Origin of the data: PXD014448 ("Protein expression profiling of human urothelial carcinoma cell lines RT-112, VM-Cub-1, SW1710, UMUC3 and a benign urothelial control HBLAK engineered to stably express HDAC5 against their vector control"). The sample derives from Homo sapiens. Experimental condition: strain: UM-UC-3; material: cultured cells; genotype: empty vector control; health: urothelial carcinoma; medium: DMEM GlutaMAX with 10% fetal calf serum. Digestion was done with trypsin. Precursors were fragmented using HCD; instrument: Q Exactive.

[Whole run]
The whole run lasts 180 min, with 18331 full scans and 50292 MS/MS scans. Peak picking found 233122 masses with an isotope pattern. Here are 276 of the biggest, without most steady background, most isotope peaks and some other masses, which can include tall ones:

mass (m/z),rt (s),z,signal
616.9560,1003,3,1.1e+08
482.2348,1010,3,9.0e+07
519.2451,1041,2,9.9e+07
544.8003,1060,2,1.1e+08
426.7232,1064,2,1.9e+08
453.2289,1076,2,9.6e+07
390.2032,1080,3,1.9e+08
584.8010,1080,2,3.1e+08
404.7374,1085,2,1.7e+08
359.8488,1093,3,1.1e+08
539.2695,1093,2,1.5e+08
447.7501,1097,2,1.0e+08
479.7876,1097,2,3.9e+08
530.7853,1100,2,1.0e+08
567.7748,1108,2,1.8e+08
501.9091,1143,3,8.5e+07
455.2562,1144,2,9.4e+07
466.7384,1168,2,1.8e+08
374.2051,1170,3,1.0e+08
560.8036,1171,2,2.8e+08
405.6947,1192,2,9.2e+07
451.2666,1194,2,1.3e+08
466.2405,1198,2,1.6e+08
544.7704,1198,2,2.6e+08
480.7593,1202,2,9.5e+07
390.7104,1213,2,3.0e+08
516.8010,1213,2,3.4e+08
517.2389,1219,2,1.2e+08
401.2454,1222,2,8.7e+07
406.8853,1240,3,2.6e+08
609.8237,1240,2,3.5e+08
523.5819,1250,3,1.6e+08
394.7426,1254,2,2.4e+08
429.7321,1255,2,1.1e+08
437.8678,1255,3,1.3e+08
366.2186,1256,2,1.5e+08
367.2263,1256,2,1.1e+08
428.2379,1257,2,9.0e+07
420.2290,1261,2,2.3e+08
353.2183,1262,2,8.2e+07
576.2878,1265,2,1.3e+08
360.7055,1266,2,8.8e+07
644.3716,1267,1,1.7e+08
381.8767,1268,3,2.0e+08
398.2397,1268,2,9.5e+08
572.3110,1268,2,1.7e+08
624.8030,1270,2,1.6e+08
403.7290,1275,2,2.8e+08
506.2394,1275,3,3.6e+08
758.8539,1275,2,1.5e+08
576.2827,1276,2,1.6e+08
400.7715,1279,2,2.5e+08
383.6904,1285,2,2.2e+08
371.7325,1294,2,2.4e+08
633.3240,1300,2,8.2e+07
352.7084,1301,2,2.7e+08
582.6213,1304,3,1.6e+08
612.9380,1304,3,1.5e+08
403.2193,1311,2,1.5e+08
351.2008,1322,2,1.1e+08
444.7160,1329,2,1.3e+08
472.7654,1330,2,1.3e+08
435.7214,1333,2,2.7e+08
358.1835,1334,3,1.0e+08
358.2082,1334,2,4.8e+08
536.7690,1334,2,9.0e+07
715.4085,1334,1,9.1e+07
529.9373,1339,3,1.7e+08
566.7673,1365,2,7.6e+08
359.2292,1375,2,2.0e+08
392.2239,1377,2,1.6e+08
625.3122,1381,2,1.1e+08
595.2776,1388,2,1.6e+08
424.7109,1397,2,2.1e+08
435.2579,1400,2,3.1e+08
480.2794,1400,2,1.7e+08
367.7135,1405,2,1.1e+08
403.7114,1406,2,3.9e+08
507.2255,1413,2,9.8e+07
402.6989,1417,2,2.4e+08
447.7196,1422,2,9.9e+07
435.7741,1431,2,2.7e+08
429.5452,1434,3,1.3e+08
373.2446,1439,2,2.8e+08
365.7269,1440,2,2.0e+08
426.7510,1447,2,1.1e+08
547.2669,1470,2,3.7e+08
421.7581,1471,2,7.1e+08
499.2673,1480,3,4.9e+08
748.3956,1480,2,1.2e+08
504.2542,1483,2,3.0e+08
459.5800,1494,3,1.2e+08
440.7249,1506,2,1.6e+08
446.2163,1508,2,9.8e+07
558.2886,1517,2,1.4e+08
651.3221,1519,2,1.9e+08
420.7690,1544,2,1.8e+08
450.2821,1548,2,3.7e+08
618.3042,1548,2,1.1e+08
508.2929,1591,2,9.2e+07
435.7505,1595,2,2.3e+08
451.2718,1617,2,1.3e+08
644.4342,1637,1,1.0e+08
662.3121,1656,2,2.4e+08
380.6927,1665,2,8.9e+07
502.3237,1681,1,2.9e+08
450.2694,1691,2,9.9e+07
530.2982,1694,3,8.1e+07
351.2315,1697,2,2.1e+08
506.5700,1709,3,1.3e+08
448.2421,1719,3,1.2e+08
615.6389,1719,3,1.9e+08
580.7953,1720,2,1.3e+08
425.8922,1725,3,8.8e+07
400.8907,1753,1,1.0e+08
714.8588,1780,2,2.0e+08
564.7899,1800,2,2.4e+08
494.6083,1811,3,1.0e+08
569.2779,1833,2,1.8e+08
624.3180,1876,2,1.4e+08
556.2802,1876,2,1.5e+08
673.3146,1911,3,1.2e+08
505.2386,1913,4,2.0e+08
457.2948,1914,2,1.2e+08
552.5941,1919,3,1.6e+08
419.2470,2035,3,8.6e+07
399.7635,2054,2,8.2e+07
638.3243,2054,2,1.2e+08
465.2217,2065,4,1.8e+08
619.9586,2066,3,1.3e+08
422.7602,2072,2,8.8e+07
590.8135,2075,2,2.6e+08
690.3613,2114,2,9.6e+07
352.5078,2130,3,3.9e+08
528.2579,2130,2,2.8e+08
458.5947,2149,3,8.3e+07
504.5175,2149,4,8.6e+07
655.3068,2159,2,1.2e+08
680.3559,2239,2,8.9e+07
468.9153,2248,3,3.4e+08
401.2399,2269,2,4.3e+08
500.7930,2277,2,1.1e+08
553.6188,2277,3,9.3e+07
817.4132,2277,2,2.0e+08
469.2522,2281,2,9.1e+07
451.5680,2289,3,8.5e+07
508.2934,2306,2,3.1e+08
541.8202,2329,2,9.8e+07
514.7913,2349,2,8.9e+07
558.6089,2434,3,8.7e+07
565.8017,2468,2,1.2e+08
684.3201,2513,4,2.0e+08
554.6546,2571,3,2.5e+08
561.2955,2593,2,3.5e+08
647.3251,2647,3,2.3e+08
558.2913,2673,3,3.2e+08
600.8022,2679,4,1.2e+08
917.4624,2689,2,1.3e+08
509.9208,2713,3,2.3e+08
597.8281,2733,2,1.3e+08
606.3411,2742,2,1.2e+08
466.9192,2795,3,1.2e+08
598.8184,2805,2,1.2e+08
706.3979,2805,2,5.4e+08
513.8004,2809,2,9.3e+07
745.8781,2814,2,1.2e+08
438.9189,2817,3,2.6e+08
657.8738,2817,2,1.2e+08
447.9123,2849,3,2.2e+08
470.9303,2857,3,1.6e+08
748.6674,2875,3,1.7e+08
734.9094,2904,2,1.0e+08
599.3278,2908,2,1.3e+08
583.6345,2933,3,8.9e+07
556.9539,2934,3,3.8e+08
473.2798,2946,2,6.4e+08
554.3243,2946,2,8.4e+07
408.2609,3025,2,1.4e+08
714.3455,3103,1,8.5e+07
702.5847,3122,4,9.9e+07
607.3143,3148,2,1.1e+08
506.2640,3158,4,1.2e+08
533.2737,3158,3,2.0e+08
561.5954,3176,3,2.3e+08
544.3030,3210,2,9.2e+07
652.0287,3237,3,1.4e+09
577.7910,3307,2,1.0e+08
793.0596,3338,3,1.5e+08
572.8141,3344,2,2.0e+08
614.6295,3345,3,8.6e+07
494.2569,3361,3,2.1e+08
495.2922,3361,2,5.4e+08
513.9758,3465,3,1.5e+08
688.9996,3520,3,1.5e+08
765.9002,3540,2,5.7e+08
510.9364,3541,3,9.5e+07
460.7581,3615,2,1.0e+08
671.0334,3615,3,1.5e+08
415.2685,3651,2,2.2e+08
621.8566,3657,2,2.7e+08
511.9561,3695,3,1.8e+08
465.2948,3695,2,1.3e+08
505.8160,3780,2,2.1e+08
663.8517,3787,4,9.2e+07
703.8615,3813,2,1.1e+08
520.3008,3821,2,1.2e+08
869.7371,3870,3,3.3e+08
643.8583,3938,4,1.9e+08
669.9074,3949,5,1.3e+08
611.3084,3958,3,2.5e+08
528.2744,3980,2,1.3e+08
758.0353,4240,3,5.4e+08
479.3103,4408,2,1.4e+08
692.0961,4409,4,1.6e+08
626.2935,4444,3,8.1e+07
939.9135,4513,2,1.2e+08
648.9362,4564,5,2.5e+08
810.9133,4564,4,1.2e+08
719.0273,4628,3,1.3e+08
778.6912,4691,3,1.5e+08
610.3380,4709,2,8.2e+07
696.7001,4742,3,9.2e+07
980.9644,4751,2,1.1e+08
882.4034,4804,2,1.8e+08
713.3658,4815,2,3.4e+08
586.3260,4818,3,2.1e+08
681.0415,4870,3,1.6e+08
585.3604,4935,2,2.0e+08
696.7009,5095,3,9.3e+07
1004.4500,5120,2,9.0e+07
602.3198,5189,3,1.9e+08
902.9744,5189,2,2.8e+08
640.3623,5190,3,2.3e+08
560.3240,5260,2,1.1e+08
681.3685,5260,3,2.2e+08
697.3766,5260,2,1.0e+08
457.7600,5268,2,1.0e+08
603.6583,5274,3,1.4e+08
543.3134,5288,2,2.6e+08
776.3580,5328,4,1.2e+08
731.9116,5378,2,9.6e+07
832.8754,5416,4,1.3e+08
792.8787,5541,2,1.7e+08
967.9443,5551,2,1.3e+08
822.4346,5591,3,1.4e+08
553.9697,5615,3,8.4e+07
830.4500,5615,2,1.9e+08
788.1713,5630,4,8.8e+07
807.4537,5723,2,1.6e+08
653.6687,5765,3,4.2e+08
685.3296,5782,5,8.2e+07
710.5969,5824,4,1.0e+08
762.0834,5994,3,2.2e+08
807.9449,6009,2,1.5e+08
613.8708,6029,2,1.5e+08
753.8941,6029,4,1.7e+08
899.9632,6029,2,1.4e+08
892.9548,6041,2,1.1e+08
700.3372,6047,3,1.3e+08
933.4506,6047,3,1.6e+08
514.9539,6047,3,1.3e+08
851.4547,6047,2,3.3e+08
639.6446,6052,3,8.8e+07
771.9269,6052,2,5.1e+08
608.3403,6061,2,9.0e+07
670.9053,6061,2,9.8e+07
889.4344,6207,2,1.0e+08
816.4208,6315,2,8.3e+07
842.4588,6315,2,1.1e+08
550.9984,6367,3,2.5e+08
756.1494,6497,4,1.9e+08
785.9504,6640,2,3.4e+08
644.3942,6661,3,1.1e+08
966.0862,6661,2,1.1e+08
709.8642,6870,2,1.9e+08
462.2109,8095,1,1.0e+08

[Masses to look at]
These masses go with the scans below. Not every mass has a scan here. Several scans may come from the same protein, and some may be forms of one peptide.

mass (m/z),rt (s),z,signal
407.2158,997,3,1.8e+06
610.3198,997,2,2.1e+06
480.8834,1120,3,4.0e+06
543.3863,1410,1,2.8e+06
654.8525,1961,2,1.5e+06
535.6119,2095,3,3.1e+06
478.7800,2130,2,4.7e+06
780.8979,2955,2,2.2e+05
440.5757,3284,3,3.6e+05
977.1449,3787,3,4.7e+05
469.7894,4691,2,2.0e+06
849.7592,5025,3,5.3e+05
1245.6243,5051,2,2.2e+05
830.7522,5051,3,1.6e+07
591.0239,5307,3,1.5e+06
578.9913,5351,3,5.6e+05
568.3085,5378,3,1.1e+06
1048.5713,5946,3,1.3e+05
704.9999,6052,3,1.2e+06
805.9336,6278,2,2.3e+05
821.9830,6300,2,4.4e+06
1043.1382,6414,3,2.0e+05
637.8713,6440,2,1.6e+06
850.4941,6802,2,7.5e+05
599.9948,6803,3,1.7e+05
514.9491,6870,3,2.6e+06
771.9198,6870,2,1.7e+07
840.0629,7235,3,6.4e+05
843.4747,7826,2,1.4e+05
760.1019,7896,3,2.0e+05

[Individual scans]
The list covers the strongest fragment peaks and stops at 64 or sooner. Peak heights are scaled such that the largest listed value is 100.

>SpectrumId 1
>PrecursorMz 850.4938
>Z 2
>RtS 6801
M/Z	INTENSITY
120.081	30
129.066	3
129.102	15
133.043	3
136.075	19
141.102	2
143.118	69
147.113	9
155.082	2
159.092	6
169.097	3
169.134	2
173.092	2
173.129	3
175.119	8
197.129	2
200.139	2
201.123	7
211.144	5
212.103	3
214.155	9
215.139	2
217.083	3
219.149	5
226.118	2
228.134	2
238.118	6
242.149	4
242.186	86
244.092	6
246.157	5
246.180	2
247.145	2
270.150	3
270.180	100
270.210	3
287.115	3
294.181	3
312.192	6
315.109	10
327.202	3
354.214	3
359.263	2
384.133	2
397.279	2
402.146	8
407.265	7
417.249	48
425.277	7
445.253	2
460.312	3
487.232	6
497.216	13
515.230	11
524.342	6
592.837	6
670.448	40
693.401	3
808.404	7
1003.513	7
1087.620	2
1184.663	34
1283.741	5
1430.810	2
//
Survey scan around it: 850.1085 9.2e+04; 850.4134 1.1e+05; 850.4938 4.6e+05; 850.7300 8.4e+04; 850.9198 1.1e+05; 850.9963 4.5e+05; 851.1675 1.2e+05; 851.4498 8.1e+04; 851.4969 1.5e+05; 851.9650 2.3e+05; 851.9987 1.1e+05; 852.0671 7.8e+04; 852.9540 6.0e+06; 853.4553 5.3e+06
Matches:
1) [+57.0215]-IVFVPGC[+57.0215]SIPLTIVK, likely
From: Arginine--tRNA ligase, cytoplasmic (RARS1, P54136), if the peptide is right
Ion assignments: 120.081 is imm. F; 129.102 is y1-H2O; 133.043 is imm. C(cam); 143.118 is a1; 147.113 is y1; 155.082 is int. PG; 169.134 is int. VP-CO; 173.129 is int. SI-CO; 197.129 is int. VP; 201.123 is int. SI; 211.144 is int. IP; 215.139 is int. LT; 219.149 is int. VF-CO; 242.186 is a2; 246.180 is y2; 247.145 is int. VF; 270.180 is b2; 294.181 is int. PLT-H2O; 312.192 is int. PLT; 315.109 is int. PGC[+57.0215]; 359.263 is y3; 402.146 is int. PGC[+57.0215]S; 417.249 is b3; 425.277 is int. IPLT; 460.312 is y4; 515.230 is int. PGC[+57.0215]SI; 524.342 is int. PLTIV; 592.837 is y11++; 670.448 is y6; 1087.620 is y10; 1184.663 is y11; 1283.741 is y12; 1430.810 is y13

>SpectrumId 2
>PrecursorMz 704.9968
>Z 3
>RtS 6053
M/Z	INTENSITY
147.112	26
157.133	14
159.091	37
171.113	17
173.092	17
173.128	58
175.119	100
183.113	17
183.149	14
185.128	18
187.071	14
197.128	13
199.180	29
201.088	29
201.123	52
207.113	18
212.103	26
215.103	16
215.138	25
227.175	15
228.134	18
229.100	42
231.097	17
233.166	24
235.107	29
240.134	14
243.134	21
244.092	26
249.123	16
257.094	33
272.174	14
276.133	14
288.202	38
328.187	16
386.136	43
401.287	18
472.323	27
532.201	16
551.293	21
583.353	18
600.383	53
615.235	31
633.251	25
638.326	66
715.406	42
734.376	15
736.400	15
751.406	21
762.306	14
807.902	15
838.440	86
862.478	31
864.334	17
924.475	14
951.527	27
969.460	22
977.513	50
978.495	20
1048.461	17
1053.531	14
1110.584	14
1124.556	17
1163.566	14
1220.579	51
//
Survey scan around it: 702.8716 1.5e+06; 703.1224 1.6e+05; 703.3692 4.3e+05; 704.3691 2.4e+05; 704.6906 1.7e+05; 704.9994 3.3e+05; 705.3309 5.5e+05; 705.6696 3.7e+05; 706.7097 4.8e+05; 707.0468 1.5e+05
Matches:
1) [+57.0215]-STNGDTFLGGEDFDQALLR, likely
From: Stress-70 protein, mitochondrial (HSPA9, P38646), if the peptide is right
Ion assignments: 175.119 is y1; 228.134 is int. LGG; 244.092 is int. GGE; 288.202 is y2; 401.287 is y3; 472.323 is y4; 532.201 is b5; 583.353 is y5-NH3; 600.383 is y5; 615.235 is b6-H2O; 633.251 is b6; 715.406 is y6; 762.306 is b7-H2O; 862.478 is y7; 977.513 is y8; 1163.566 is y10; 1220.579 is y11

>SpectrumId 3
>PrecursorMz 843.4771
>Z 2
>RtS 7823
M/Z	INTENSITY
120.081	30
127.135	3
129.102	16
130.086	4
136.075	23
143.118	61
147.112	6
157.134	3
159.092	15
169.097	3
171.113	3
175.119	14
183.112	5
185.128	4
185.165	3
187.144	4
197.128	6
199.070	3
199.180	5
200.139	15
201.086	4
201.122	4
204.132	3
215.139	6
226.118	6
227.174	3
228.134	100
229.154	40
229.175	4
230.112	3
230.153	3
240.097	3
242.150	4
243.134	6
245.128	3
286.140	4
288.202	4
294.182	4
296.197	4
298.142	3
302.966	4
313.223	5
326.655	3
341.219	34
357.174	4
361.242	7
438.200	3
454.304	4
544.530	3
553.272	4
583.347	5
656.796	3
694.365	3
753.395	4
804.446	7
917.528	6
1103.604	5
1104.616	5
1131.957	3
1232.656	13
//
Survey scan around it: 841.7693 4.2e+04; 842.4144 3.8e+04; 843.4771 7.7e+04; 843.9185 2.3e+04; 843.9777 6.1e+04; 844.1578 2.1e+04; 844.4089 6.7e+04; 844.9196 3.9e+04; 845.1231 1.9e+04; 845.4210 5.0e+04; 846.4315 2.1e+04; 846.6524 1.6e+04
Matches:
1) [+57.0215]-LGLIEWLENTVTLK, probable
From: DNA-dependent protein kinase catalytic subunit (PRKDC, P78527)
Ion assignments: 129.102 is y1-H2O; 130.086 is y1-NH3; 143.118 is a1; 147.112 is y1; 159.092 is imm. W; 171.113 is b1; 183.112 is int. TV-H2O; 187.144 is int. TL-CO; 197.128 is int. TL-H2O; 199.180 is int. LI-CO; 200.139 is a2; 201.122 is int. TV; 215.139 is int. TL; 227.174 is int. LI; 228.134 is b2; 243.134 is int. IE; 313.223 is a3; 341.219 is b3; 357.174 is int. LEN; 361.242 is y3; 454.304 is b4; 583.347 is b5; 804.446 is y7; 917.528 is y8; 1103.604 is y9; 1104.616 is y9 isotope; 1232.656 is y10

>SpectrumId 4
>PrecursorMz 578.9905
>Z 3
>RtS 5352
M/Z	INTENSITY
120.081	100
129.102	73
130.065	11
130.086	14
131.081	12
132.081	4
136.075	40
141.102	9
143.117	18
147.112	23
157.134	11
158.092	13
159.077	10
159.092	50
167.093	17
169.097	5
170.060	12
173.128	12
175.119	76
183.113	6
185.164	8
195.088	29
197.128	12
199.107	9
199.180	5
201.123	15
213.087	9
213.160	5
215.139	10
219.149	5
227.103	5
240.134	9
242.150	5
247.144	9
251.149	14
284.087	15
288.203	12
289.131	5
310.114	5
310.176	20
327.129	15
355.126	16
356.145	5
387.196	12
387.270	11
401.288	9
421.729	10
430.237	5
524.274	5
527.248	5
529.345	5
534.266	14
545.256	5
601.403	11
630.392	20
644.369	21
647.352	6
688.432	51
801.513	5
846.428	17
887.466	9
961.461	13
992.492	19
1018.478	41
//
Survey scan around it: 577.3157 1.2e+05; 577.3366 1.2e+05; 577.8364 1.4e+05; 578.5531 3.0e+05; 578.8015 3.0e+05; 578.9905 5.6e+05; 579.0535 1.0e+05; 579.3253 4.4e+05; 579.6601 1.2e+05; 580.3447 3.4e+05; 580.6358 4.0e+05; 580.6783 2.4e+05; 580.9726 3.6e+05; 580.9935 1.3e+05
Matches:
1) [+57.0215]-IDLMPHDLITQLLR, unlikely
From: Gamma-tubulin complex component 2 (TUBGCP2, Q9BSJ2), if the peptide is right
Ion assignments: 143.117 is a1; 158.092 is y1-NH3; 175.119 is y1; 288.203 is y2; 401.288 is y3; 529.345 is y4; 630.392 is y5; 992.492 is b8

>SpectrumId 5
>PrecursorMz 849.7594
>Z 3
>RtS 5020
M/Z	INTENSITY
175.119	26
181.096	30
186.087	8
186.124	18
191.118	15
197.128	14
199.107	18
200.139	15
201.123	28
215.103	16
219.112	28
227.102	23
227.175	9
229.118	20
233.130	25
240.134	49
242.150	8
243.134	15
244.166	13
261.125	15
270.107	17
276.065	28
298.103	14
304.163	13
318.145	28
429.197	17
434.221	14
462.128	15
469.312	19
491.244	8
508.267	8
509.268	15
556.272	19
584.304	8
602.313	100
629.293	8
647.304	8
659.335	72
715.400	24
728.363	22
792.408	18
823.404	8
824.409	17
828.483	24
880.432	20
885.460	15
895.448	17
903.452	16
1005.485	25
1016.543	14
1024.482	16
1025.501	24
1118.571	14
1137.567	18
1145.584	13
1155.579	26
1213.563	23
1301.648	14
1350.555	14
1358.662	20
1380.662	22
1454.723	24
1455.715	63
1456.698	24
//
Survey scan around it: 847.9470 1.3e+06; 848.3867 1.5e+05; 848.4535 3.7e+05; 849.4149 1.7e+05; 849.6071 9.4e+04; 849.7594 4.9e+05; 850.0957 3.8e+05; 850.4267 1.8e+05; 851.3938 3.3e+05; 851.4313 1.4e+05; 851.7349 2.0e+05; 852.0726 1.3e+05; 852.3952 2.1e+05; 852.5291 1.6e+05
Matches:
1) [+57.0215]-AKPYEGSILEADC[+57.0215]DILIPAASEK, unlikely
From: Glutamate dehydrogenase 1, mitochondrial (GLUD1, P00367), if the peptide is right
Ion assignments: 240.134 is b2-NH3; 429.197 is int. LEAD; 434.221 is y4; 462.128 is int. ADC[+57.0215]D; 584.304 is y6-H2O; 602.313 is y6; 629.293 is b5-NH3; 647.304 is int. PYEGSI; 715.400 is y7; 828.483 is y8; 903.452 is b8; 1016.543 is b9; 1145.584 is b10

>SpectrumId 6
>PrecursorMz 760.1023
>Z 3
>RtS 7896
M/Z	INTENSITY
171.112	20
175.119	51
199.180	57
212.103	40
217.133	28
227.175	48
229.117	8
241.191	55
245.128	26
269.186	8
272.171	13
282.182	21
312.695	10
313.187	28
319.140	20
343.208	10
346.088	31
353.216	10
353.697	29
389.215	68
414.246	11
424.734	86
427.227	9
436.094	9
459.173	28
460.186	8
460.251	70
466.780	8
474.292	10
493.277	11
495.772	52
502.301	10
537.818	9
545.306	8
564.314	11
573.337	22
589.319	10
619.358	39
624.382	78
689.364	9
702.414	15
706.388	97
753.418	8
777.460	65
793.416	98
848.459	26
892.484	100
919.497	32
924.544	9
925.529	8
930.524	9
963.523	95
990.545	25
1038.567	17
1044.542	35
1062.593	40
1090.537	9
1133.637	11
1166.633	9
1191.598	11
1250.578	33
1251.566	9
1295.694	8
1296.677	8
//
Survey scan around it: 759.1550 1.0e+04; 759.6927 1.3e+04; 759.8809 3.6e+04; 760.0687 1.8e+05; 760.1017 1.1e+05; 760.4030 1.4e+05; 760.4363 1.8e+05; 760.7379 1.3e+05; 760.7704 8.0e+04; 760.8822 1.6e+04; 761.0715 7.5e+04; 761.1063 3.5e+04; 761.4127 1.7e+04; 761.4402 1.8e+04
Matches:
1) ILPNPLAAAAAAAAVAVSSPFSLR, probable
From: Zinc finger protein 385D (ZNF385D, Q9H6B1)
Ion assignments: 175.119 is y1; 199.180 is a2; 227.175 is b2; 282.182 is int. PLA; 313.187 is int. AAAV; 353.216 is int. PLAA; 353.697 is y6++; 493.277 is int. PNPLA; 564.314 is int. PNPLAA; 619.358 is y5; 689.364 is y6-NH3; 702.414 is b7-NH3; 706.388 is y6; 793.416 is y7; 892.484 is y8; 963.523 is y9; 1062.593 is y10; 1133.637 is y11

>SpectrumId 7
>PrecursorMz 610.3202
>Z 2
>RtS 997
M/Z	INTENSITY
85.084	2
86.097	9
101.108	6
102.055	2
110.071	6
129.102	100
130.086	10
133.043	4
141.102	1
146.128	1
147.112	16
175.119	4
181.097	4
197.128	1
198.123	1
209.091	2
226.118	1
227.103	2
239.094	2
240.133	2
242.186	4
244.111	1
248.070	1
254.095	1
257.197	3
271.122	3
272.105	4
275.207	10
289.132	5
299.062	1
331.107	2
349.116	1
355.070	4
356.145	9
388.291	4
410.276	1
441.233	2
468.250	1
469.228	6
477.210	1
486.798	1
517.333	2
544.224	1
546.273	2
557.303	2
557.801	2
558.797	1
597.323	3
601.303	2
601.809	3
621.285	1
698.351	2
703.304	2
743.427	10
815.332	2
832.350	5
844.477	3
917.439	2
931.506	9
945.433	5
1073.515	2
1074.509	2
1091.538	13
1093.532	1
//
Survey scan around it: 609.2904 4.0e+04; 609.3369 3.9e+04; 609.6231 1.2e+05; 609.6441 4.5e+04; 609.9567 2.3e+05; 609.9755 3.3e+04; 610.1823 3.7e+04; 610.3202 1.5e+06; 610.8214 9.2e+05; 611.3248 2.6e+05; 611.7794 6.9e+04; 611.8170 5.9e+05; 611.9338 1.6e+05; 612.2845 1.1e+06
Matches:
1) KC[+57.0215]STPEEIKK, confident
From: Destrin (DSTN, P60981)
Ion assignments: 86.097 is imm. L/I; 101.108 is a1; 102.055 is imm. E; 129.102 is y1-H2O; 130.086 is y1-NH3; 133.043 is imm. C(cam); 147.112 is y1; 257.197 is y2-H2O; 271.122 is b2-H2O; 272.105 is b2-NH3; 275.207 is y2; 289.132 is b2; 331.107 is int. C[+57.0215]ST-H2O; 349.116 is int. C[+57.0215]ST; 356.145 is int. PEE; 388.291 is y3; 469.228 is int. PEEI; 477.210 is b4; 517.333 is y4; 546.273 is y9++; 597.323 is int. PEEIK; 601.809 is p-NH3++; 703.304 is b6; 743.427 is y6; 832.350 is b7; 844.477 is y7; 917.439 is a8; 931.506 is y8; 945.433 is b8; 1074.509 is y9-NH3; 1091.538 is y9

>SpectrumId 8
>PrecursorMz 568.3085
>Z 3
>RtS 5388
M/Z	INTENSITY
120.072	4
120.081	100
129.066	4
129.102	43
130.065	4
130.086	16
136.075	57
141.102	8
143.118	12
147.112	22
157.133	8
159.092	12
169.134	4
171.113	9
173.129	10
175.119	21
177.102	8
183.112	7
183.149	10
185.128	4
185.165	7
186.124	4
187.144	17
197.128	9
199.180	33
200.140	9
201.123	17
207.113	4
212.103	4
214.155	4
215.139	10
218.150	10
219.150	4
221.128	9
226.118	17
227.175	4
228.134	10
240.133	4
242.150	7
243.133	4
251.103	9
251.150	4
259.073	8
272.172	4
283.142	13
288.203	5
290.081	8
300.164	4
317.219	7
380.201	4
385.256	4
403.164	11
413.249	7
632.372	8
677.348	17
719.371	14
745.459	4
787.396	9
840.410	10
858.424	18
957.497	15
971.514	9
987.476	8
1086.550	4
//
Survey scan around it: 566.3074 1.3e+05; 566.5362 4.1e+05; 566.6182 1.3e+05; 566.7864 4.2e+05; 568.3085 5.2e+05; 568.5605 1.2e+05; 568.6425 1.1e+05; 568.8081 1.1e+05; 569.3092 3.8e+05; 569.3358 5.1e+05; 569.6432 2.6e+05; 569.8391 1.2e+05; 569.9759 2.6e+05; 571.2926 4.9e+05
Matches:
1) [+57.0215]-KNILEESLC[+57.0215]ELVAK, likely
2) K[+57.0215]NILEESLC[+57.0215]ELVAK, unlikely
From: DNA-dependent protein kinase catalytic subunit (PRKDC, P78527)
Ion assignments under the best match: 129.102 is y1-H2O; 130.086 is y1-NH3; 147.112 is y1; 186.124 is b1; 200.140 is y2-H2O; 201.123 is y2-NH3; 218.150 is y2; 272.172 is a2; 283.142 is b2-NH3; 300.164 is b2; 317.219 is y3; 385.256 is a3; 413.249 is b3; 719.371 is y6

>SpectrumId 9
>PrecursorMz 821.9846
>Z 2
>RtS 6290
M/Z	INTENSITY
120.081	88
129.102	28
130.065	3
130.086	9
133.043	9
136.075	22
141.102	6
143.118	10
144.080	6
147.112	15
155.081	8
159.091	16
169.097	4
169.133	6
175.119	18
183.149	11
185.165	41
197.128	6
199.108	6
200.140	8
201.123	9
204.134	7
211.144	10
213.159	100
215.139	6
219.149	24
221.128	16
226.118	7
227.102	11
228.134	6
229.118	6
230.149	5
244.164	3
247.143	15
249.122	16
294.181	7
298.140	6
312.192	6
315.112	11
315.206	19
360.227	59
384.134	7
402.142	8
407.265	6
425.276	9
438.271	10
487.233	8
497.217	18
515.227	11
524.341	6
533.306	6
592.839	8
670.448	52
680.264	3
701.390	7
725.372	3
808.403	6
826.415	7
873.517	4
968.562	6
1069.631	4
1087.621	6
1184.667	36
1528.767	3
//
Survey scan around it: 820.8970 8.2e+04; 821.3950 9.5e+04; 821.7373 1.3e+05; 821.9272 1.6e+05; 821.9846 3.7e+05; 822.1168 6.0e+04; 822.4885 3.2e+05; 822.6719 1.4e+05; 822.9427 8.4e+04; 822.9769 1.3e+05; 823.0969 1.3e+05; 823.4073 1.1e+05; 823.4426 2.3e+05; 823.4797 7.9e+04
Matches:
1) IVFVPGC[+57.0215]SIPLTIVK, probable
From: Arginine--tRNA ligase, cytoplasmic (RARS1, P54136)
Ion assignments: 120.081 is imm. F; 129.102 is y1-H2O; 130.086 is y1-NH3; 133.043 is imm. C(cam); 147.112 is y1; 155.081 is int. PG; 169.133 is int. VP-CO; 183.149 is int. IP-CO; 185.165 is a2; 197.128 is int. VP; 201.123 is int. SI; 211.144 is int. IP; 213.159 is b2; 215.139 is int. LT; 219.149 is int. VF-CO; 247.143 is int. VF; 294.181 is int. PLT-H2O; 312.192 is int. PLT; 315.112 is int. PGC[+57.0215]; 360.227 is b3; 402.142 is int. PGC[+57.0215]S; 425.276 is int. IPLT; 515.227 is int. PGC[+57.0215]SI; 524.341 is int. PLTIV; 592.839 is y11++; 670.448 is y6; 1087.621 is y10; 1184.667 is y11

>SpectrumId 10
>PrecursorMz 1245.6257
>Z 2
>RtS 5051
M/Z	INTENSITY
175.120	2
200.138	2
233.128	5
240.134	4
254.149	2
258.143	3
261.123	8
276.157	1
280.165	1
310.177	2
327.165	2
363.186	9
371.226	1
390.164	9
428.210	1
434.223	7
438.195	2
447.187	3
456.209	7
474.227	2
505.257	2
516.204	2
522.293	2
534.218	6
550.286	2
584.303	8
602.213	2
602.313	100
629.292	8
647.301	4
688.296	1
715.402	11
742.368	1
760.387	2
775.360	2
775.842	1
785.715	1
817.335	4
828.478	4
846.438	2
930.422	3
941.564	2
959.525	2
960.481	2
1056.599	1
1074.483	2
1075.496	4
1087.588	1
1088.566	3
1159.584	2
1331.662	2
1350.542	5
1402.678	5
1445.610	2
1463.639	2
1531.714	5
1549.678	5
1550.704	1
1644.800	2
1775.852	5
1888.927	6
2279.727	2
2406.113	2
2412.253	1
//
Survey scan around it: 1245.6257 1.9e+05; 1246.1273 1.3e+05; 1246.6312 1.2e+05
Matches:
1) AKPYEGSILEADC[+57.0215]DILIPAASEK, confident
From: Glutamate dehydrogenase 1, mitochondrial (GLUD1, P00367)
Ion assignments: 200.138 is b2; 233.128 is int. PY-CO; 240.134 is int. PAA; 258.143 is y2-H2O; 261.123 is int. PY; 276.157 is y2; 280.165 is b3-NH3; 327.165 is int. PAAS; 363.186 is y3; 371.226 is int. GSIL; 390.164 is int. PYE; 434.223 is y4; 447.187 is int. PYEG; 456.209 is int. PAASE; 505.257 is y5; 534.218 is int. PYEGS; 584.303 is y6-H2O; 602.313 is y6; 629.292 is b6-NH3; 647.301 is int. PYEGSI; 715.402 is y7; 775.360 is b14++; 828.478 is y8; 846.438 is b8; 941.564 is y9; 959.525 is b9; 1056.599 is y10; 1088.566 is b10; 1159.584 is b11; 1331.662 is y12; 1402.678 is y13; 1531.714 is y14; 1549.678 is b14; 1644.800 is y15; 1775.852 is b16; 1888.927 is b17

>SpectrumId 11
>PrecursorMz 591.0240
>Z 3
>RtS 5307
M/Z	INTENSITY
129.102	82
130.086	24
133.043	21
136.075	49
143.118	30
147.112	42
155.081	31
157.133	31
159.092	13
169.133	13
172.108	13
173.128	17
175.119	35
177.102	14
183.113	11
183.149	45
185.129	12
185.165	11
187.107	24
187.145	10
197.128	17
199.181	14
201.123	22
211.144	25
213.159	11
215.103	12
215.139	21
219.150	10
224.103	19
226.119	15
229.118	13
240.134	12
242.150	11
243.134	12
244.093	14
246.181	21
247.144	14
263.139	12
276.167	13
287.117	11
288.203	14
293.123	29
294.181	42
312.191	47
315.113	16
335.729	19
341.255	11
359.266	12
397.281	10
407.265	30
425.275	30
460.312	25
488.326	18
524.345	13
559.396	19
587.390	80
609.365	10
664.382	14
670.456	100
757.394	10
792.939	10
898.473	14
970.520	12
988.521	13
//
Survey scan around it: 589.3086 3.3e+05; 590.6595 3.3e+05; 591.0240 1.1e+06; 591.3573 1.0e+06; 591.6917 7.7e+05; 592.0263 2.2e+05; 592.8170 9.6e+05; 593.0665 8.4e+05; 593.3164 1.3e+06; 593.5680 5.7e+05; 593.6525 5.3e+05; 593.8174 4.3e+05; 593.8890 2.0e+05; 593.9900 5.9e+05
Against scan 9, this peptide measures about 128.10 Da heavier. Recurring here: scan 9's y1 and y6. Moved by the same mass: scan 9's b2 to 341.255 (b3 here), b3 to 488.326 (b4 here).
Matches:
1) KIVFVPGC[+57.0215]SIPLTIVK, confident
From: Arginine--tRNA ligase, cytoplasmic (RARS1, P54136)
Ion assignments: 129.102 is y1-H2O; 130.086 is y1-NH3; 133.043 is imm. C(cam); 147.112 is y1; 246.181 is y2; 294.181 is int. PLT-H2O; 312.191 is int. PLT; 315.113 is int. PGC[+57.0215]; 335.729 is y6++; 341.255 is b3; 359.266 is y3; 425.275 is int. IPLT; 460.312 is y4; 488.326 is b4; 524.345 is int. PLTIV; 559.396 is a5; 587.390 is b5; 670.456 is y6; 970.520 is b9-H2O; 988.521 is b9

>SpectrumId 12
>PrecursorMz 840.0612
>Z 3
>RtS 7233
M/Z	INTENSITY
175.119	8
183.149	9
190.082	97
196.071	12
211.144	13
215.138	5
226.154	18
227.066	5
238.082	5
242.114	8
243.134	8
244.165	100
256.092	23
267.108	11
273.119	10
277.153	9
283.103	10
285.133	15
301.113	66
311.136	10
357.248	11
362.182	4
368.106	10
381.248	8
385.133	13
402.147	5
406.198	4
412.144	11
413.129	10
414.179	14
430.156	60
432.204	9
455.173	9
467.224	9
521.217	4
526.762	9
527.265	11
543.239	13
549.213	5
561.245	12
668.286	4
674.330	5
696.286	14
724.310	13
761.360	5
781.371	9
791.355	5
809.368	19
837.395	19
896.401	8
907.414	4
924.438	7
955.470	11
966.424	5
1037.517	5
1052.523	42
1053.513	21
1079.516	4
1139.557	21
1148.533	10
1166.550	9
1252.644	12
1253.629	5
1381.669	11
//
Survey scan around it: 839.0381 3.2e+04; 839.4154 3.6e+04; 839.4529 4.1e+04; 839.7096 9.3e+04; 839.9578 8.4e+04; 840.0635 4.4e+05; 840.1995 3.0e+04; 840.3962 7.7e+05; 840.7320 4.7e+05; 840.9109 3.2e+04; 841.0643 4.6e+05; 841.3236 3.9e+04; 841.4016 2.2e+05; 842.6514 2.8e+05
Matches:
1) [+57.0215]-DQELYFFHELSPGSC[+57.0215]FFLPK, likely
From: Threonine--tRNA ligase 1, cytoplasmic (TARS1, P26639), if the peptide is right
Ion assignments: 183.149 is int. LP-CO; 211.144 is int. LP; 215.138 is int. EL-CO; 226.154 is y2-H2O; 242.114 is int. SPG; 243.134 is int. EL; 244.165 is y2; 267.108 is int. HE; 273.119 is a2; 277.153 is int. LY; 283.103 is b2-H2O; 285.133 is int. FH; 301.113 is b2; 311.136 is int. YF; 357.248 is y3; 406.198 is int. ELY; 412.144 is b3-H2O; 413.129 is b3-NH3; 414.179 is int. FHE; 430.156 is b3; 432.204 is int. FFH; 455.173 is int. C[+57.0215]FF; 467.224 is int. HELS; 526.762 is y9++; 527.265 is y9++ isotope; 543.239 is b4; 549.213 is int. PGSC[+57.0215]F; 561.245 is int. FFHE; 955.470 is y8; 1052.523 is y9; 1139.557 is y10; 1252.644 is y11; 1381.669 is y12

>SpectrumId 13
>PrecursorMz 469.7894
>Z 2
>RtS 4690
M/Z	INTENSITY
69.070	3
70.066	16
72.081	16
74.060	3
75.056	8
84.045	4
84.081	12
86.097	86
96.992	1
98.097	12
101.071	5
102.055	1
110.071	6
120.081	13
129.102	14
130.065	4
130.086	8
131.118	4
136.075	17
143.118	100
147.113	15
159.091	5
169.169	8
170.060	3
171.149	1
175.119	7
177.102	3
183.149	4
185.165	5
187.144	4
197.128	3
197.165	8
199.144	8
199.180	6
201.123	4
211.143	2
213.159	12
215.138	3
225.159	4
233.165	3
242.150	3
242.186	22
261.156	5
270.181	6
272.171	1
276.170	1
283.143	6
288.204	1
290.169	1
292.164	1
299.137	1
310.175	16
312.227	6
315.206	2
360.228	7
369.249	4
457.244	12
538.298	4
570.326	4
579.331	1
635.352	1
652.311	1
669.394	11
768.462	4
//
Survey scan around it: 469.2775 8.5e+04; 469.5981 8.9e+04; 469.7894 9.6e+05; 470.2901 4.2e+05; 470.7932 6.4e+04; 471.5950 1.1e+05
Matches:
1) [+57.0215]-IVVLFYK, probable
From: eIF5-mimic protein 2 (BZW1, Q7L1Q6) (or a close relative)
Ion assignments: 72.081 is imm. V; 84.081 is imm. K-NH3; 86.097 is imm. L/I; 120.081 is imm. F; 129.102 is y1-H2O; 130.086 is y1-NH3; 136.075 is imm. Y; 143.118 is a1; 147.113 is y1; 171.149 is int. VV-CO; 185.165 is int. VL-CO; 199.144 is int. VV; 213.159 is int. VL; 242.186 is a2; 270.181 is b2; 292.164 is y2-H2O; 310.175 is y2; 312.227 is int. VVL; 360.228 is int. VLF; 369.249 is b3; 457.244 is y3; 570.326 is y4; 669.394 is y5; 768.462 is y6

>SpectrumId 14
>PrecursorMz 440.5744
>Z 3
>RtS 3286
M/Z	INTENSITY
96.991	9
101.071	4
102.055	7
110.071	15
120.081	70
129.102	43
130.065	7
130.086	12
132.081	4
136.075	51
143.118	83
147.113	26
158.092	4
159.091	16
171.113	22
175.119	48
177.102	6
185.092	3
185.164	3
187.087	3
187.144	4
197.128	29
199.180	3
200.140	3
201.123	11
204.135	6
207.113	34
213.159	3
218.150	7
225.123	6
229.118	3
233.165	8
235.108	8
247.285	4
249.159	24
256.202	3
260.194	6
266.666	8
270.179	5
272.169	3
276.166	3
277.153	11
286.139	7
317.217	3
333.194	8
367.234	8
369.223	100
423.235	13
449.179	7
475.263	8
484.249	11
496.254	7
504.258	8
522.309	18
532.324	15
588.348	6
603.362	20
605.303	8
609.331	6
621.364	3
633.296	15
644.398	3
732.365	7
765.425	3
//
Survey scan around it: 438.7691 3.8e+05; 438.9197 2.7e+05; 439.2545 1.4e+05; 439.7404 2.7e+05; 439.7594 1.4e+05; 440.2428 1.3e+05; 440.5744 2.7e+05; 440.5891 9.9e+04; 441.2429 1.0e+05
Matches:
1) ARFEEVLAWAK, confident
From: Dystonin (DST, Q03001)
Ion assignments: 102.055 is imm. E; 120.081 is imm. F; 129.102 is y1-H2O; 130.086 is y1-NH3; 147.113 is y1; 159.091 is imm. W; 200.140 is y2-H2O; 201.123 is y2-NH3; 218.150 is y2; 423.235 is b7++; 475.263 is y4; 504.258 is b4; 588.348 is y5; 605.303 is a5; 633.296 is b5; 732.365 is b6

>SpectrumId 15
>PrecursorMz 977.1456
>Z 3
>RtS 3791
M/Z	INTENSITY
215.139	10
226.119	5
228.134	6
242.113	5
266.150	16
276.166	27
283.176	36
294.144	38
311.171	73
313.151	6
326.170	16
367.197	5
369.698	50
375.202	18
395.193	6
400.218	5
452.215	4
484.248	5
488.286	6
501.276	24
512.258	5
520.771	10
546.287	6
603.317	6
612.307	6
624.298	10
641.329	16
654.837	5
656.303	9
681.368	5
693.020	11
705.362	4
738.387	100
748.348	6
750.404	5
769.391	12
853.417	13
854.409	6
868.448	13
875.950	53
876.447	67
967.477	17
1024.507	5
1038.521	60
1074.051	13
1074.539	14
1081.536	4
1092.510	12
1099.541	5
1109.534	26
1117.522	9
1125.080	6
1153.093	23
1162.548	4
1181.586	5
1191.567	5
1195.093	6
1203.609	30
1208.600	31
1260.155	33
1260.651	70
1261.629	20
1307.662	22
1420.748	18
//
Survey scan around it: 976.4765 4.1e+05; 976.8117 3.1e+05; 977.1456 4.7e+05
Matches: unassigned

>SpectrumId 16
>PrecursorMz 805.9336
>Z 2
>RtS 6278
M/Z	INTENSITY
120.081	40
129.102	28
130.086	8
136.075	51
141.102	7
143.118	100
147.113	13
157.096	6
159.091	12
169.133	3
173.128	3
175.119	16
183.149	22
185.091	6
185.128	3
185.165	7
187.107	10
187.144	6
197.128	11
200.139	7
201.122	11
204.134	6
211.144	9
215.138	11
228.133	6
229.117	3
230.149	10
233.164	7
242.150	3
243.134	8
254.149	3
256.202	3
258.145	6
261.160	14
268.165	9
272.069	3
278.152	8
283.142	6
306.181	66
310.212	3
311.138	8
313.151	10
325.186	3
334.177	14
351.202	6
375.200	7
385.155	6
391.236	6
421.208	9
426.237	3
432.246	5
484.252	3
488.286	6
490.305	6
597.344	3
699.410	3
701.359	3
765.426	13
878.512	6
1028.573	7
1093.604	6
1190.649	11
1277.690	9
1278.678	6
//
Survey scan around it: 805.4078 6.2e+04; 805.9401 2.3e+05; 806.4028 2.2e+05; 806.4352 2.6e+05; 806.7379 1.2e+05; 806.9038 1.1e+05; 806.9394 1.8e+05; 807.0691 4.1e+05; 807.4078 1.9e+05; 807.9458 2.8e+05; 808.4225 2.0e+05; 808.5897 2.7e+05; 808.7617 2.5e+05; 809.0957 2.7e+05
Matches:
1) [+57.0215]-LYSPSQIGAFVLMK, likely
From: Stress-70 protein, mitochondrial (HSPA9, P38646), if the peptide is right
Ion assignments: 120.081 is imm. F; 129.102 is y1-H2O; 130.086 is y1-NH3; 136.075 is imm. Y; 143.118 is a1; 147.113 is y1; 157.096 is int. SP-CO; 185.091 is int. SP; 242.150 is int. QI; 278.152 is y2; 306.181 is a2; 313.151 is int. PSQ; 334.177 is b2; 375.200 is int. GAFV; 391.236 is y3; 421.208 is b3; 426.237 is int. PSQI; 490.305 is y4; 765.426 is y7; 878.512 is y8; 1093.604 is y10; 1190.649 is y11; 1277.690 is y12

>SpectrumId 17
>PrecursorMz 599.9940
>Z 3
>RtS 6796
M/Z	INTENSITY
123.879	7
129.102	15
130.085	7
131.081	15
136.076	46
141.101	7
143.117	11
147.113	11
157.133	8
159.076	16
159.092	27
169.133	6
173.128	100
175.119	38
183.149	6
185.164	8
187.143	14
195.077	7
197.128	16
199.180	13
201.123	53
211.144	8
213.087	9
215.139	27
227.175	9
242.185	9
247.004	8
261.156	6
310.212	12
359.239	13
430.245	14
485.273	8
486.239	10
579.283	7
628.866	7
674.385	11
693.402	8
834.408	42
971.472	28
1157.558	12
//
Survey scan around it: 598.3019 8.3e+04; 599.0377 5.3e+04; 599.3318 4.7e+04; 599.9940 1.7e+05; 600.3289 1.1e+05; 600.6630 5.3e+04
Matches:
1) SLLTLLWHC[+57.0215]SLDALR, confident
From: DNA-dependent protein kinase catalytic subunit (PRKDC, P78527)
Ion assignments: 159.092 is imm. W; 173.128 is a2; 175.119 is y1; 187.143 is int. LT-CO; 197.128 is int. LT-H2O; 199.180 is int. LL-CO; 201.123 is b2; 215.139 is int. LT; 227.175 is int. LL; 359.239 is y3; 486.239 is y8++; 579.283 is y9++; 674.385 is y6; 834.408 is y7; 971.472 is y8; 1157.558 is y9

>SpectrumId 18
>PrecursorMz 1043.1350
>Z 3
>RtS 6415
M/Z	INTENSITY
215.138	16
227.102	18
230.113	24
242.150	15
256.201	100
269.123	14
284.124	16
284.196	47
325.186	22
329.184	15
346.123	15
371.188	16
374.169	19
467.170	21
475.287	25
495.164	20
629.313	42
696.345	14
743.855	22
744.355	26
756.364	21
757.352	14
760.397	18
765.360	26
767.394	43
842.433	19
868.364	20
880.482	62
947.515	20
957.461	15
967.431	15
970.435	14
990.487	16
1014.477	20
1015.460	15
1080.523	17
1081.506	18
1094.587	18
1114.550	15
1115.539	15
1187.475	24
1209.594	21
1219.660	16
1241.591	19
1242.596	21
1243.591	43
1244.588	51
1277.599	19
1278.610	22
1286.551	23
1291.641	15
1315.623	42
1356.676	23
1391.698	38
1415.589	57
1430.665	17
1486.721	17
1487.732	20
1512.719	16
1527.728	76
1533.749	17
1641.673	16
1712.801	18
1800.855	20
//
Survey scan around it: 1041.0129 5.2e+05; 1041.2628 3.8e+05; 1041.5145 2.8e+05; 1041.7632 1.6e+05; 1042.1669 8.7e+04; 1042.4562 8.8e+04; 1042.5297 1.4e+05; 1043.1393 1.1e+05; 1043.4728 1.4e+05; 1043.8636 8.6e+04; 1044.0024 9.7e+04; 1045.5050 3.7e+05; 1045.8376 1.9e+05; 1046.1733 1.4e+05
Matches:
1) C[+39.9949]VDHPYLFDGVEPEPFEVGDHLTEASGK, unlikely
From: Chromodomain-helicase-DNA-binding protein 1-like (CHD1L, Q86WJ1), if the peptide is right
Ion assignments: 467.170 is a4; 495.164 is b4; 743.855 is y14++; 744.355 is y14++ isotope; 842.433 is y8; 868.364 is b7; 957.461 is y9; 990.487 is y19-H2O++; 1014.477 is y10; 1187.475 is b10; 1242.596 is y12; 1286.551 is b11; 1415.589 is b12; 1486.721 is y14; 1487.732 is y14 isotope; 1641.673 is b14; 1712.801 is y16

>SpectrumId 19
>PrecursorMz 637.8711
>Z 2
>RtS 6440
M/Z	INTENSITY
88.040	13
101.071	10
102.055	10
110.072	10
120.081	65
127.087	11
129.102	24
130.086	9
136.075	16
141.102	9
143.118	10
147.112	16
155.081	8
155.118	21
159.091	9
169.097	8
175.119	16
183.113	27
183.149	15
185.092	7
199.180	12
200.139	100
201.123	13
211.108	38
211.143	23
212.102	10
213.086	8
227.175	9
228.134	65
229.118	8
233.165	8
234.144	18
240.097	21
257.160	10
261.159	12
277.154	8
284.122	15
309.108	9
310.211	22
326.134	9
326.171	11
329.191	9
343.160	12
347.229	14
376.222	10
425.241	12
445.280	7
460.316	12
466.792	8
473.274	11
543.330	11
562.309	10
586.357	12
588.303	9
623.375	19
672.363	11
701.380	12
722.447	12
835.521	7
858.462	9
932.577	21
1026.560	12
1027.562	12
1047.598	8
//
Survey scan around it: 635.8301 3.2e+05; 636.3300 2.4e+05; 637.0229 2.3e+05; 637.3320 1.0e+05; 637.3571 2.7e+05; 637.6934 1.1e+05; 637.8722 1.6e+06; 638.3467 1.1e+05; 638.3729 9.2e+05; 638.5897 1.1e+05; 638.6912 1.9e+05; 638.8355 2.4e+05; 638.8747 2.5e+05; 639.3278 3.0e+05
Matches:
1) NLDPLVYLLSK, confident
From: Gamma-tubulin complex component 2 (TUBGCP2, Q9BSJ2)
Ion assignments: 88.040 is imm. D; 129.102 is y1-H2O; 130.086 is y1-NH3; 136.075 is imm. Y; 147.112 is y1; 200.139 is a2; 211.108 is b2-NH3; 228.134 is b2; 234.144 is y2; 310.211 is int. PLV; 326.134 is b3-NH3; 326.171 is int. LDP; 343.160 is b3; 347.229 is y3; 376.222 is int. LVY; 425.241 is int. DPLV; 460.316 is y4; 466.792 is y8++; 473.274 is int. PLVY; 586.357 is int. PLVYL; 623.375 is y5; 722.447 is y6; 835.521 is y7; 932.577 is y8; 1047.598 is y9

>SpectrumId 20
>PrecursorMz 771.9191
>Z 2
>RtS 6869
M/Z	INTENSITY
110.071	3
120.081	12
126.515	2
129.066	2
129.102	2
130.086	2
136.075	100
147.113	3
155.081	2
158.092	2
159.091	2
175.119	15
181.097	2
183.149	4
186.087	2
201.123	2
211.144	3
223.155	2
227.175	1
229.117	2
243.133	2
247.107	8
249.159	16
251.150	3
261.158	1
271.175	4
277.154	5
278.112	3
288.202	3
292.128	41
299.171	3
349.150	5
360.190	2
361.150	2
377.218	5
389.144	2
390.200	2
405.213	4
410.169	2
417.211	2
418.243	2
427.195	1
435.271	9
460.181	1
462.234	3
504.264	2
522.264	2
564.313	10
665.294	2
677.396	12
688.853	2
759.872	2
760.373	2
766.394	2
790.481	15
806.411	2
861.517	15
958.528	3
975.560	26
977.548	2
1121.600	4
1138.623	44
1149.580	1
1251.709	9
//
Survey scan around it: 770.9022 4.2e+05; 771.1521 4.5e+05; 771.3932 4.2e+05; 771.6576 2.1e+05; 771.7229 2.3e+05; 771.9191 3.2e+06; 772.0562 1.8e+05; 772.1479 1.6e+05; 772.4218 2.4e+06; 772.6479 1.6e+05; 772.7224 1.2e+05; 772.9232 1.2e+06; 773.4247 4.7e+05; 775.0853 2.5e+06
Matches:
1) GAYIYNALIEFIR, confident
From: Threonine--tRNA ligase 1, cytoplasmic (TARS1, P26639)
Ion assignments: 120.081 is imm. F; 129.066 is b2; 136.075 is imm. Y; 158.092 is y1-NH3; 175.119 is y1; 186.087 is int. NA; 227.175 is int. LI; 243.133 is int. IE; 249.159 is int. YI-CO; 261.158 is int. FI; 271.175 is y2-NH3; 277.154 is int. YI; 278.112 is int. YN; 288.202 is y2; 292.128 is b3; 299.171 is int. NAL; 349.150 is int. YNA; 377.218 is a4; 390.200 is int. IEF; 405.213 is b4; 418.243 is y3-NH3; 435.271 is y3; 462.234 is int. IYNA; 564.313 is y4; 665.294 is b6-NH3; 677.396 is y5; 790.481 is y6; 861.517 is y7; 958.528 is y8-NH3; 975.560 is y8; 1121.600 is y9-NH3; 1138.623 is y9; 1251.709 is y10

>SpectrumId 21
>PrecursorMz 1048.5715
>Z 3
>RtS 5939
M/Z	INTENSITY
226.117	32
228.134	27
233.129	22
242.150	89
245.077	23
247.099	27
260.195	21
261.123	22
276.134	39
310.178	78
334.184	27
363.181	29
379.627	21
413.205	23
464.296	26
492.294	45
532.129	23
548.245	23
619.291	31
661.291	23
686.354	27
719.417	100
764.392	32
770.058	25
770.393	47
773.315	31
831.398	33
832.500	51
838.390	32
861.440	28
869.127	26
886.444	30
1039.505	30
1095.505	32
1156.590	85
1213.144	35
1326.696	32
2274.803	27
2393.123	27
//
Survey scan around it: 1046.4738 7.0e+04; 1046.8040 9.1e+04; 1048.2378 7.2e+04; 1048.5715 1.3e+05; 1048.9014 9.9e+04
Matches:
1) AGLLHNILPSQ[+0.9840]STDLHHSVGTELLSLVYK, possible
From: DNA-dependent protein kinase catalytic subunit (PRKDC, P78527), if the peptide is right
Ion assignments: 242.150 is b3; 310.178 is y2; 464.296 is a5; 492.294 is b5; 719.417 is b7; 832.500 is b8; 1156.590 is y21++; 1213.144 is y22++; 1326.696 is y24++

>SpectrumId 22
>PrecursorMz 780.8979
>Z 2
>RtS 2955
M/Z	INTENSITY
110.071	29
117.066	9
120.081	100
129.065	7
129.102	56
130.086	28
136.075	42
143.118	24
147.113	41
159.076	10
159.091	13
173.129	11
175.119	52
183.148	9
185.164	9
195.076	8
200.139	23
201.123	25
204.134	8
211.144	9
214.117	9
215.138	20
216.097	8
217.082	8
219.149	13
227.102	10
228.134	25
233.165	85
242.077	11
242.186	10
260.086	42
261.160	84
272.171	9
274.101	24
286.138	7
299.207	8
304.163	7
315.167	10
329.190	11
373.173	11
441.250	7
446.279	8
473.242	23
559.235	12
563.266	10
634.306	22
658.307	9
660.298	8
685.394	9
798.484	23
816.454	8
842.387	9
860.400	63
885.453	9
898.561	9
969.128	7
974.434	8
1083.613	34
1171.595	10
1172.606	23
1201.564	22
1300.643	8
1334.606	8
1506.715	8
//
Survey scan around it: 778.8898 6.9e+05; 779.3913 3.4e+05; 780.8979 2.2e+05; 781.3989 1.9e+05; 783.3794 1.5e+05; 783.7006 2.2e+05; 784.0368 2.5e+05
Matches:
1) IFVGGLNPEATEE[+57.0215]K, likely
From: a variant or close relative of Heterogeneous nuclear ribonucleoprotein A/B (HNRNPAB, Q99729), if the peptide is right
Ion assignments: 120.081 is imm. F; 129.102 is y1-H2O; 130.086 is y1-NH3; 147.113 is y1; 214.117 is int. VGG; 228.134 is int. GGL; 233.165 is a2; 261.160 is b2; 304.163 is int. FVG; 315.167 is y2-H2O; 563.266 is y4; 634.306 is y5; 842.387 is y7-H2O; 860.400 is y7; 974.434 is y8; 1201.564 is y11; 1300.643 is y12

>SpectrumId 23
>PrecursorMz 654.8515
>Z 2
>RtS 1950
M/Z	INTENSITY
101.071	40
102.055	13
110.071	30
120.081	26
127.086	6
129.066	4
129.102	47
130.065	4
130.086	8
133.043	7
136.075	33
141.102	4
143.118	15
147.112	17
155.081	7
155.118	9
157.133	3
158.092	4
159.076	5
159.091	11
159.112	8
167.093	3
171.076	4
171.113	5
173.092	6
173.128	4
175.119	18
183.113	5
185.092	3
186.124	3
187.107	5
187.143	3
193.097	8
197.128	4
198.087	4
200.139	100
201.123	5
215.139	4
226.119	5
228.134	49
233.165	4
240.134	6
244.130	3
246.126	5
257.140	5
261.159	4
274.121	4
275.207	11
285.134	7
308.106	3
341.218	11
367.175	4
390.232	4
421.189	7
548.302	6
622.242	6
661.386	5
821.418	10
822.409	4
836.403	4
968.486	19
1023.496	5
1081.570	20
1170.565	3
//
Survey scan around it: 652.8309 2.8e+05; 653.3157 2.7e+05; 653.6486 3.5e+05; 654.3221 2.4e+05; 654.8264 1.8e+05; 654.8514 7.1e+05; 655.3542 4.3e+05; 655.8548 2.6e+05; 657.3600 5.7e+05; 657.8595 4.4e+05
Matches:
1) [+57.0215]-AVIFC[+57.0215]LSADKK, likely
From: Destrin (DSTN, P60981), if the peptide is right
Ion assignments: 101.071 is a1; 120.081 is imm. F; 129.066 is b1; 129.102 is y1-H2O; 130.086 is y1-NH3; 133.043 is imm. C(cam); 147.112 is y1; 159.076 is int. SA; 173.128 is int. LS-CO; 183.113 is int. LS-H2O; 200.139 is a2; 201.123 is int. LS; 228.134 is b2; 233.165 is int. IF-CO; 244.130 is int. DK; 246.126 is int. C[+57.0215]L-CO; 261.159 is int. IF; 274.121 is int. C[+57.0215]L; 275.207 is y2; 308.106 is int. FC[+57.0215]; 341.218 is b3; 390.232 is y3; 421.189 is int. IFC[+57.0215]; 548.302 is y5; 661.386 is y6; 821.418 is y7; 968.486 is y8; 1081.570 is y9

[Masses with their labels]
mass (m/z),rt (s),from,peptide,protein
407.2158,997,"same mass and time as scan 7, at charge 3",KC[+57.0215]STPEEIKK,DSTN
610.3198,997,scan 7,KC[+57.0215]STPEEIKK,DSTN
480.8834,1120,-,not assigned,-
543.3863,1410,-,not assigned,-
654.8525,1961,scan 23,[+57.0215]-AVIFC[+57.0215]LSADKK (uncertain),"DSTN, if the peptide is right"
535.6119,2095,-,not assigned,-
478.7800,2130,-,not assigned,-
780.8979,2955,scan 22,IFVGGLNPEATEE[+57.0215]K (uncertain),"a variant or close relative of HNRNPAB, if the peptide is right"
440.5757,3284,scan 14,ARFEEVLAWAK,DST
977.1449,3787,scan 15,not assigned,-
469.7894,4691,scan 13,[+57.0215]-IVVLFYK,BZW1 (or a close relative)
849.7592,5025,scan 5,[+57.0215]-AKPYEGSILEADC[+57.0215]DILIPAASEK (only a guess),"GLUD1, if the peptide is right"
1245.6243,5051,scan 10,AKPYEGSILEADC[+57.0215]DILIPAASEK,GLUD1
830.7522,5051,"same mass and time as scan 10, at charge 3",AKPYEGSILEADC[+57.0215]DILIPAASEK,GLUD1
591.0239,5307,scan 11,KIVFVPGC[+57.0215]SIPLTIVK,RARS1
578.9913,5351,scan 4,[+57.0215]-IDLMPHDLITQLLR (only a guess),"TUBGCP2, if the peptide is right"
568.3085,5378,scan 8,[+57.0215]-KNILEESLC[+57.0215]ELVAK (site uncertain),PRKDC
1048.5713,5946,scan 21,AGLLHNILPSQ[+0.9840]STDLHHSVGTELLSLVYK (only a guess),"PRKDC, if the peptide is right"
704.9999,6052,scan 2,[+57.0215]-STNGDTFLGGEDFDQALLR (uncertain),"HSPA9, if the peptide is right"
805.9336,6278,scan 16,[+57.0215]-LYSPSQIGAFVLMK (uncertain),"HSPA9, if the peptide is right"
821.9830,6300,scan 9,IVFVPGC[+57.0215]SIPLTIVK,RARS1
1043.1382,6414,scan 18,C[+39.9949]VDHPYLFDGVEPEPFEVGDHLTEASGK (only a guess),"CHD1L, if the peptide is right"
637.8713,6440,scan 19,NLDPLVYLLSK,TUBGCP2
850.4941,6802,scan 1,[+57.0215]-IVFVPGC[+57.0215]SIPLTIVK (uncertain),"RARS1, if the peptide is right"
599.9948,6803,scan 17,SLLTLLWHC[+57.0215]SLDALR,PRKDC
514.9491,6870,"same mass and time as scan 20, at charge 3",GAYIYNALIEFIR,TARS1
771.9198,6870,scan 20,GAYIYNALIEFIR,TARS1
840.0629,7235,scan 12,[+57.0215]-DQELYFFHELSPGSC[+57.0215]FFLPK (uncertain),"TARS1, if the peptide is right"
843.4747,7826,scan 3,[+57.0215]-LGLIEWLENTVTLK,PRKDC
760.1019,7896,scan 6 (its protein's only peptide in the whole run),ILPNPLAAAAAAAAVAVSSPFSLR,ZNF385D (rests on one peptide)

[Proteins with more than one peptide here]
- Scans 3, 8 and 17: 3 peptides of DNA-dependent protein kinase catalytic subunit (PRKDC, P78527). These scans cover residues 1823-1837, 2334-2347 and 3800-3813 of its 4128 residues. Scan 21 may belong here too.
- Scans 9 and 11: 2 peptides of Arginine--tRNA ligase, cytoplasmic (RARS1, P54136). These scans cover residues 362-377 of its 660 residues. Scan 1 may belong here too.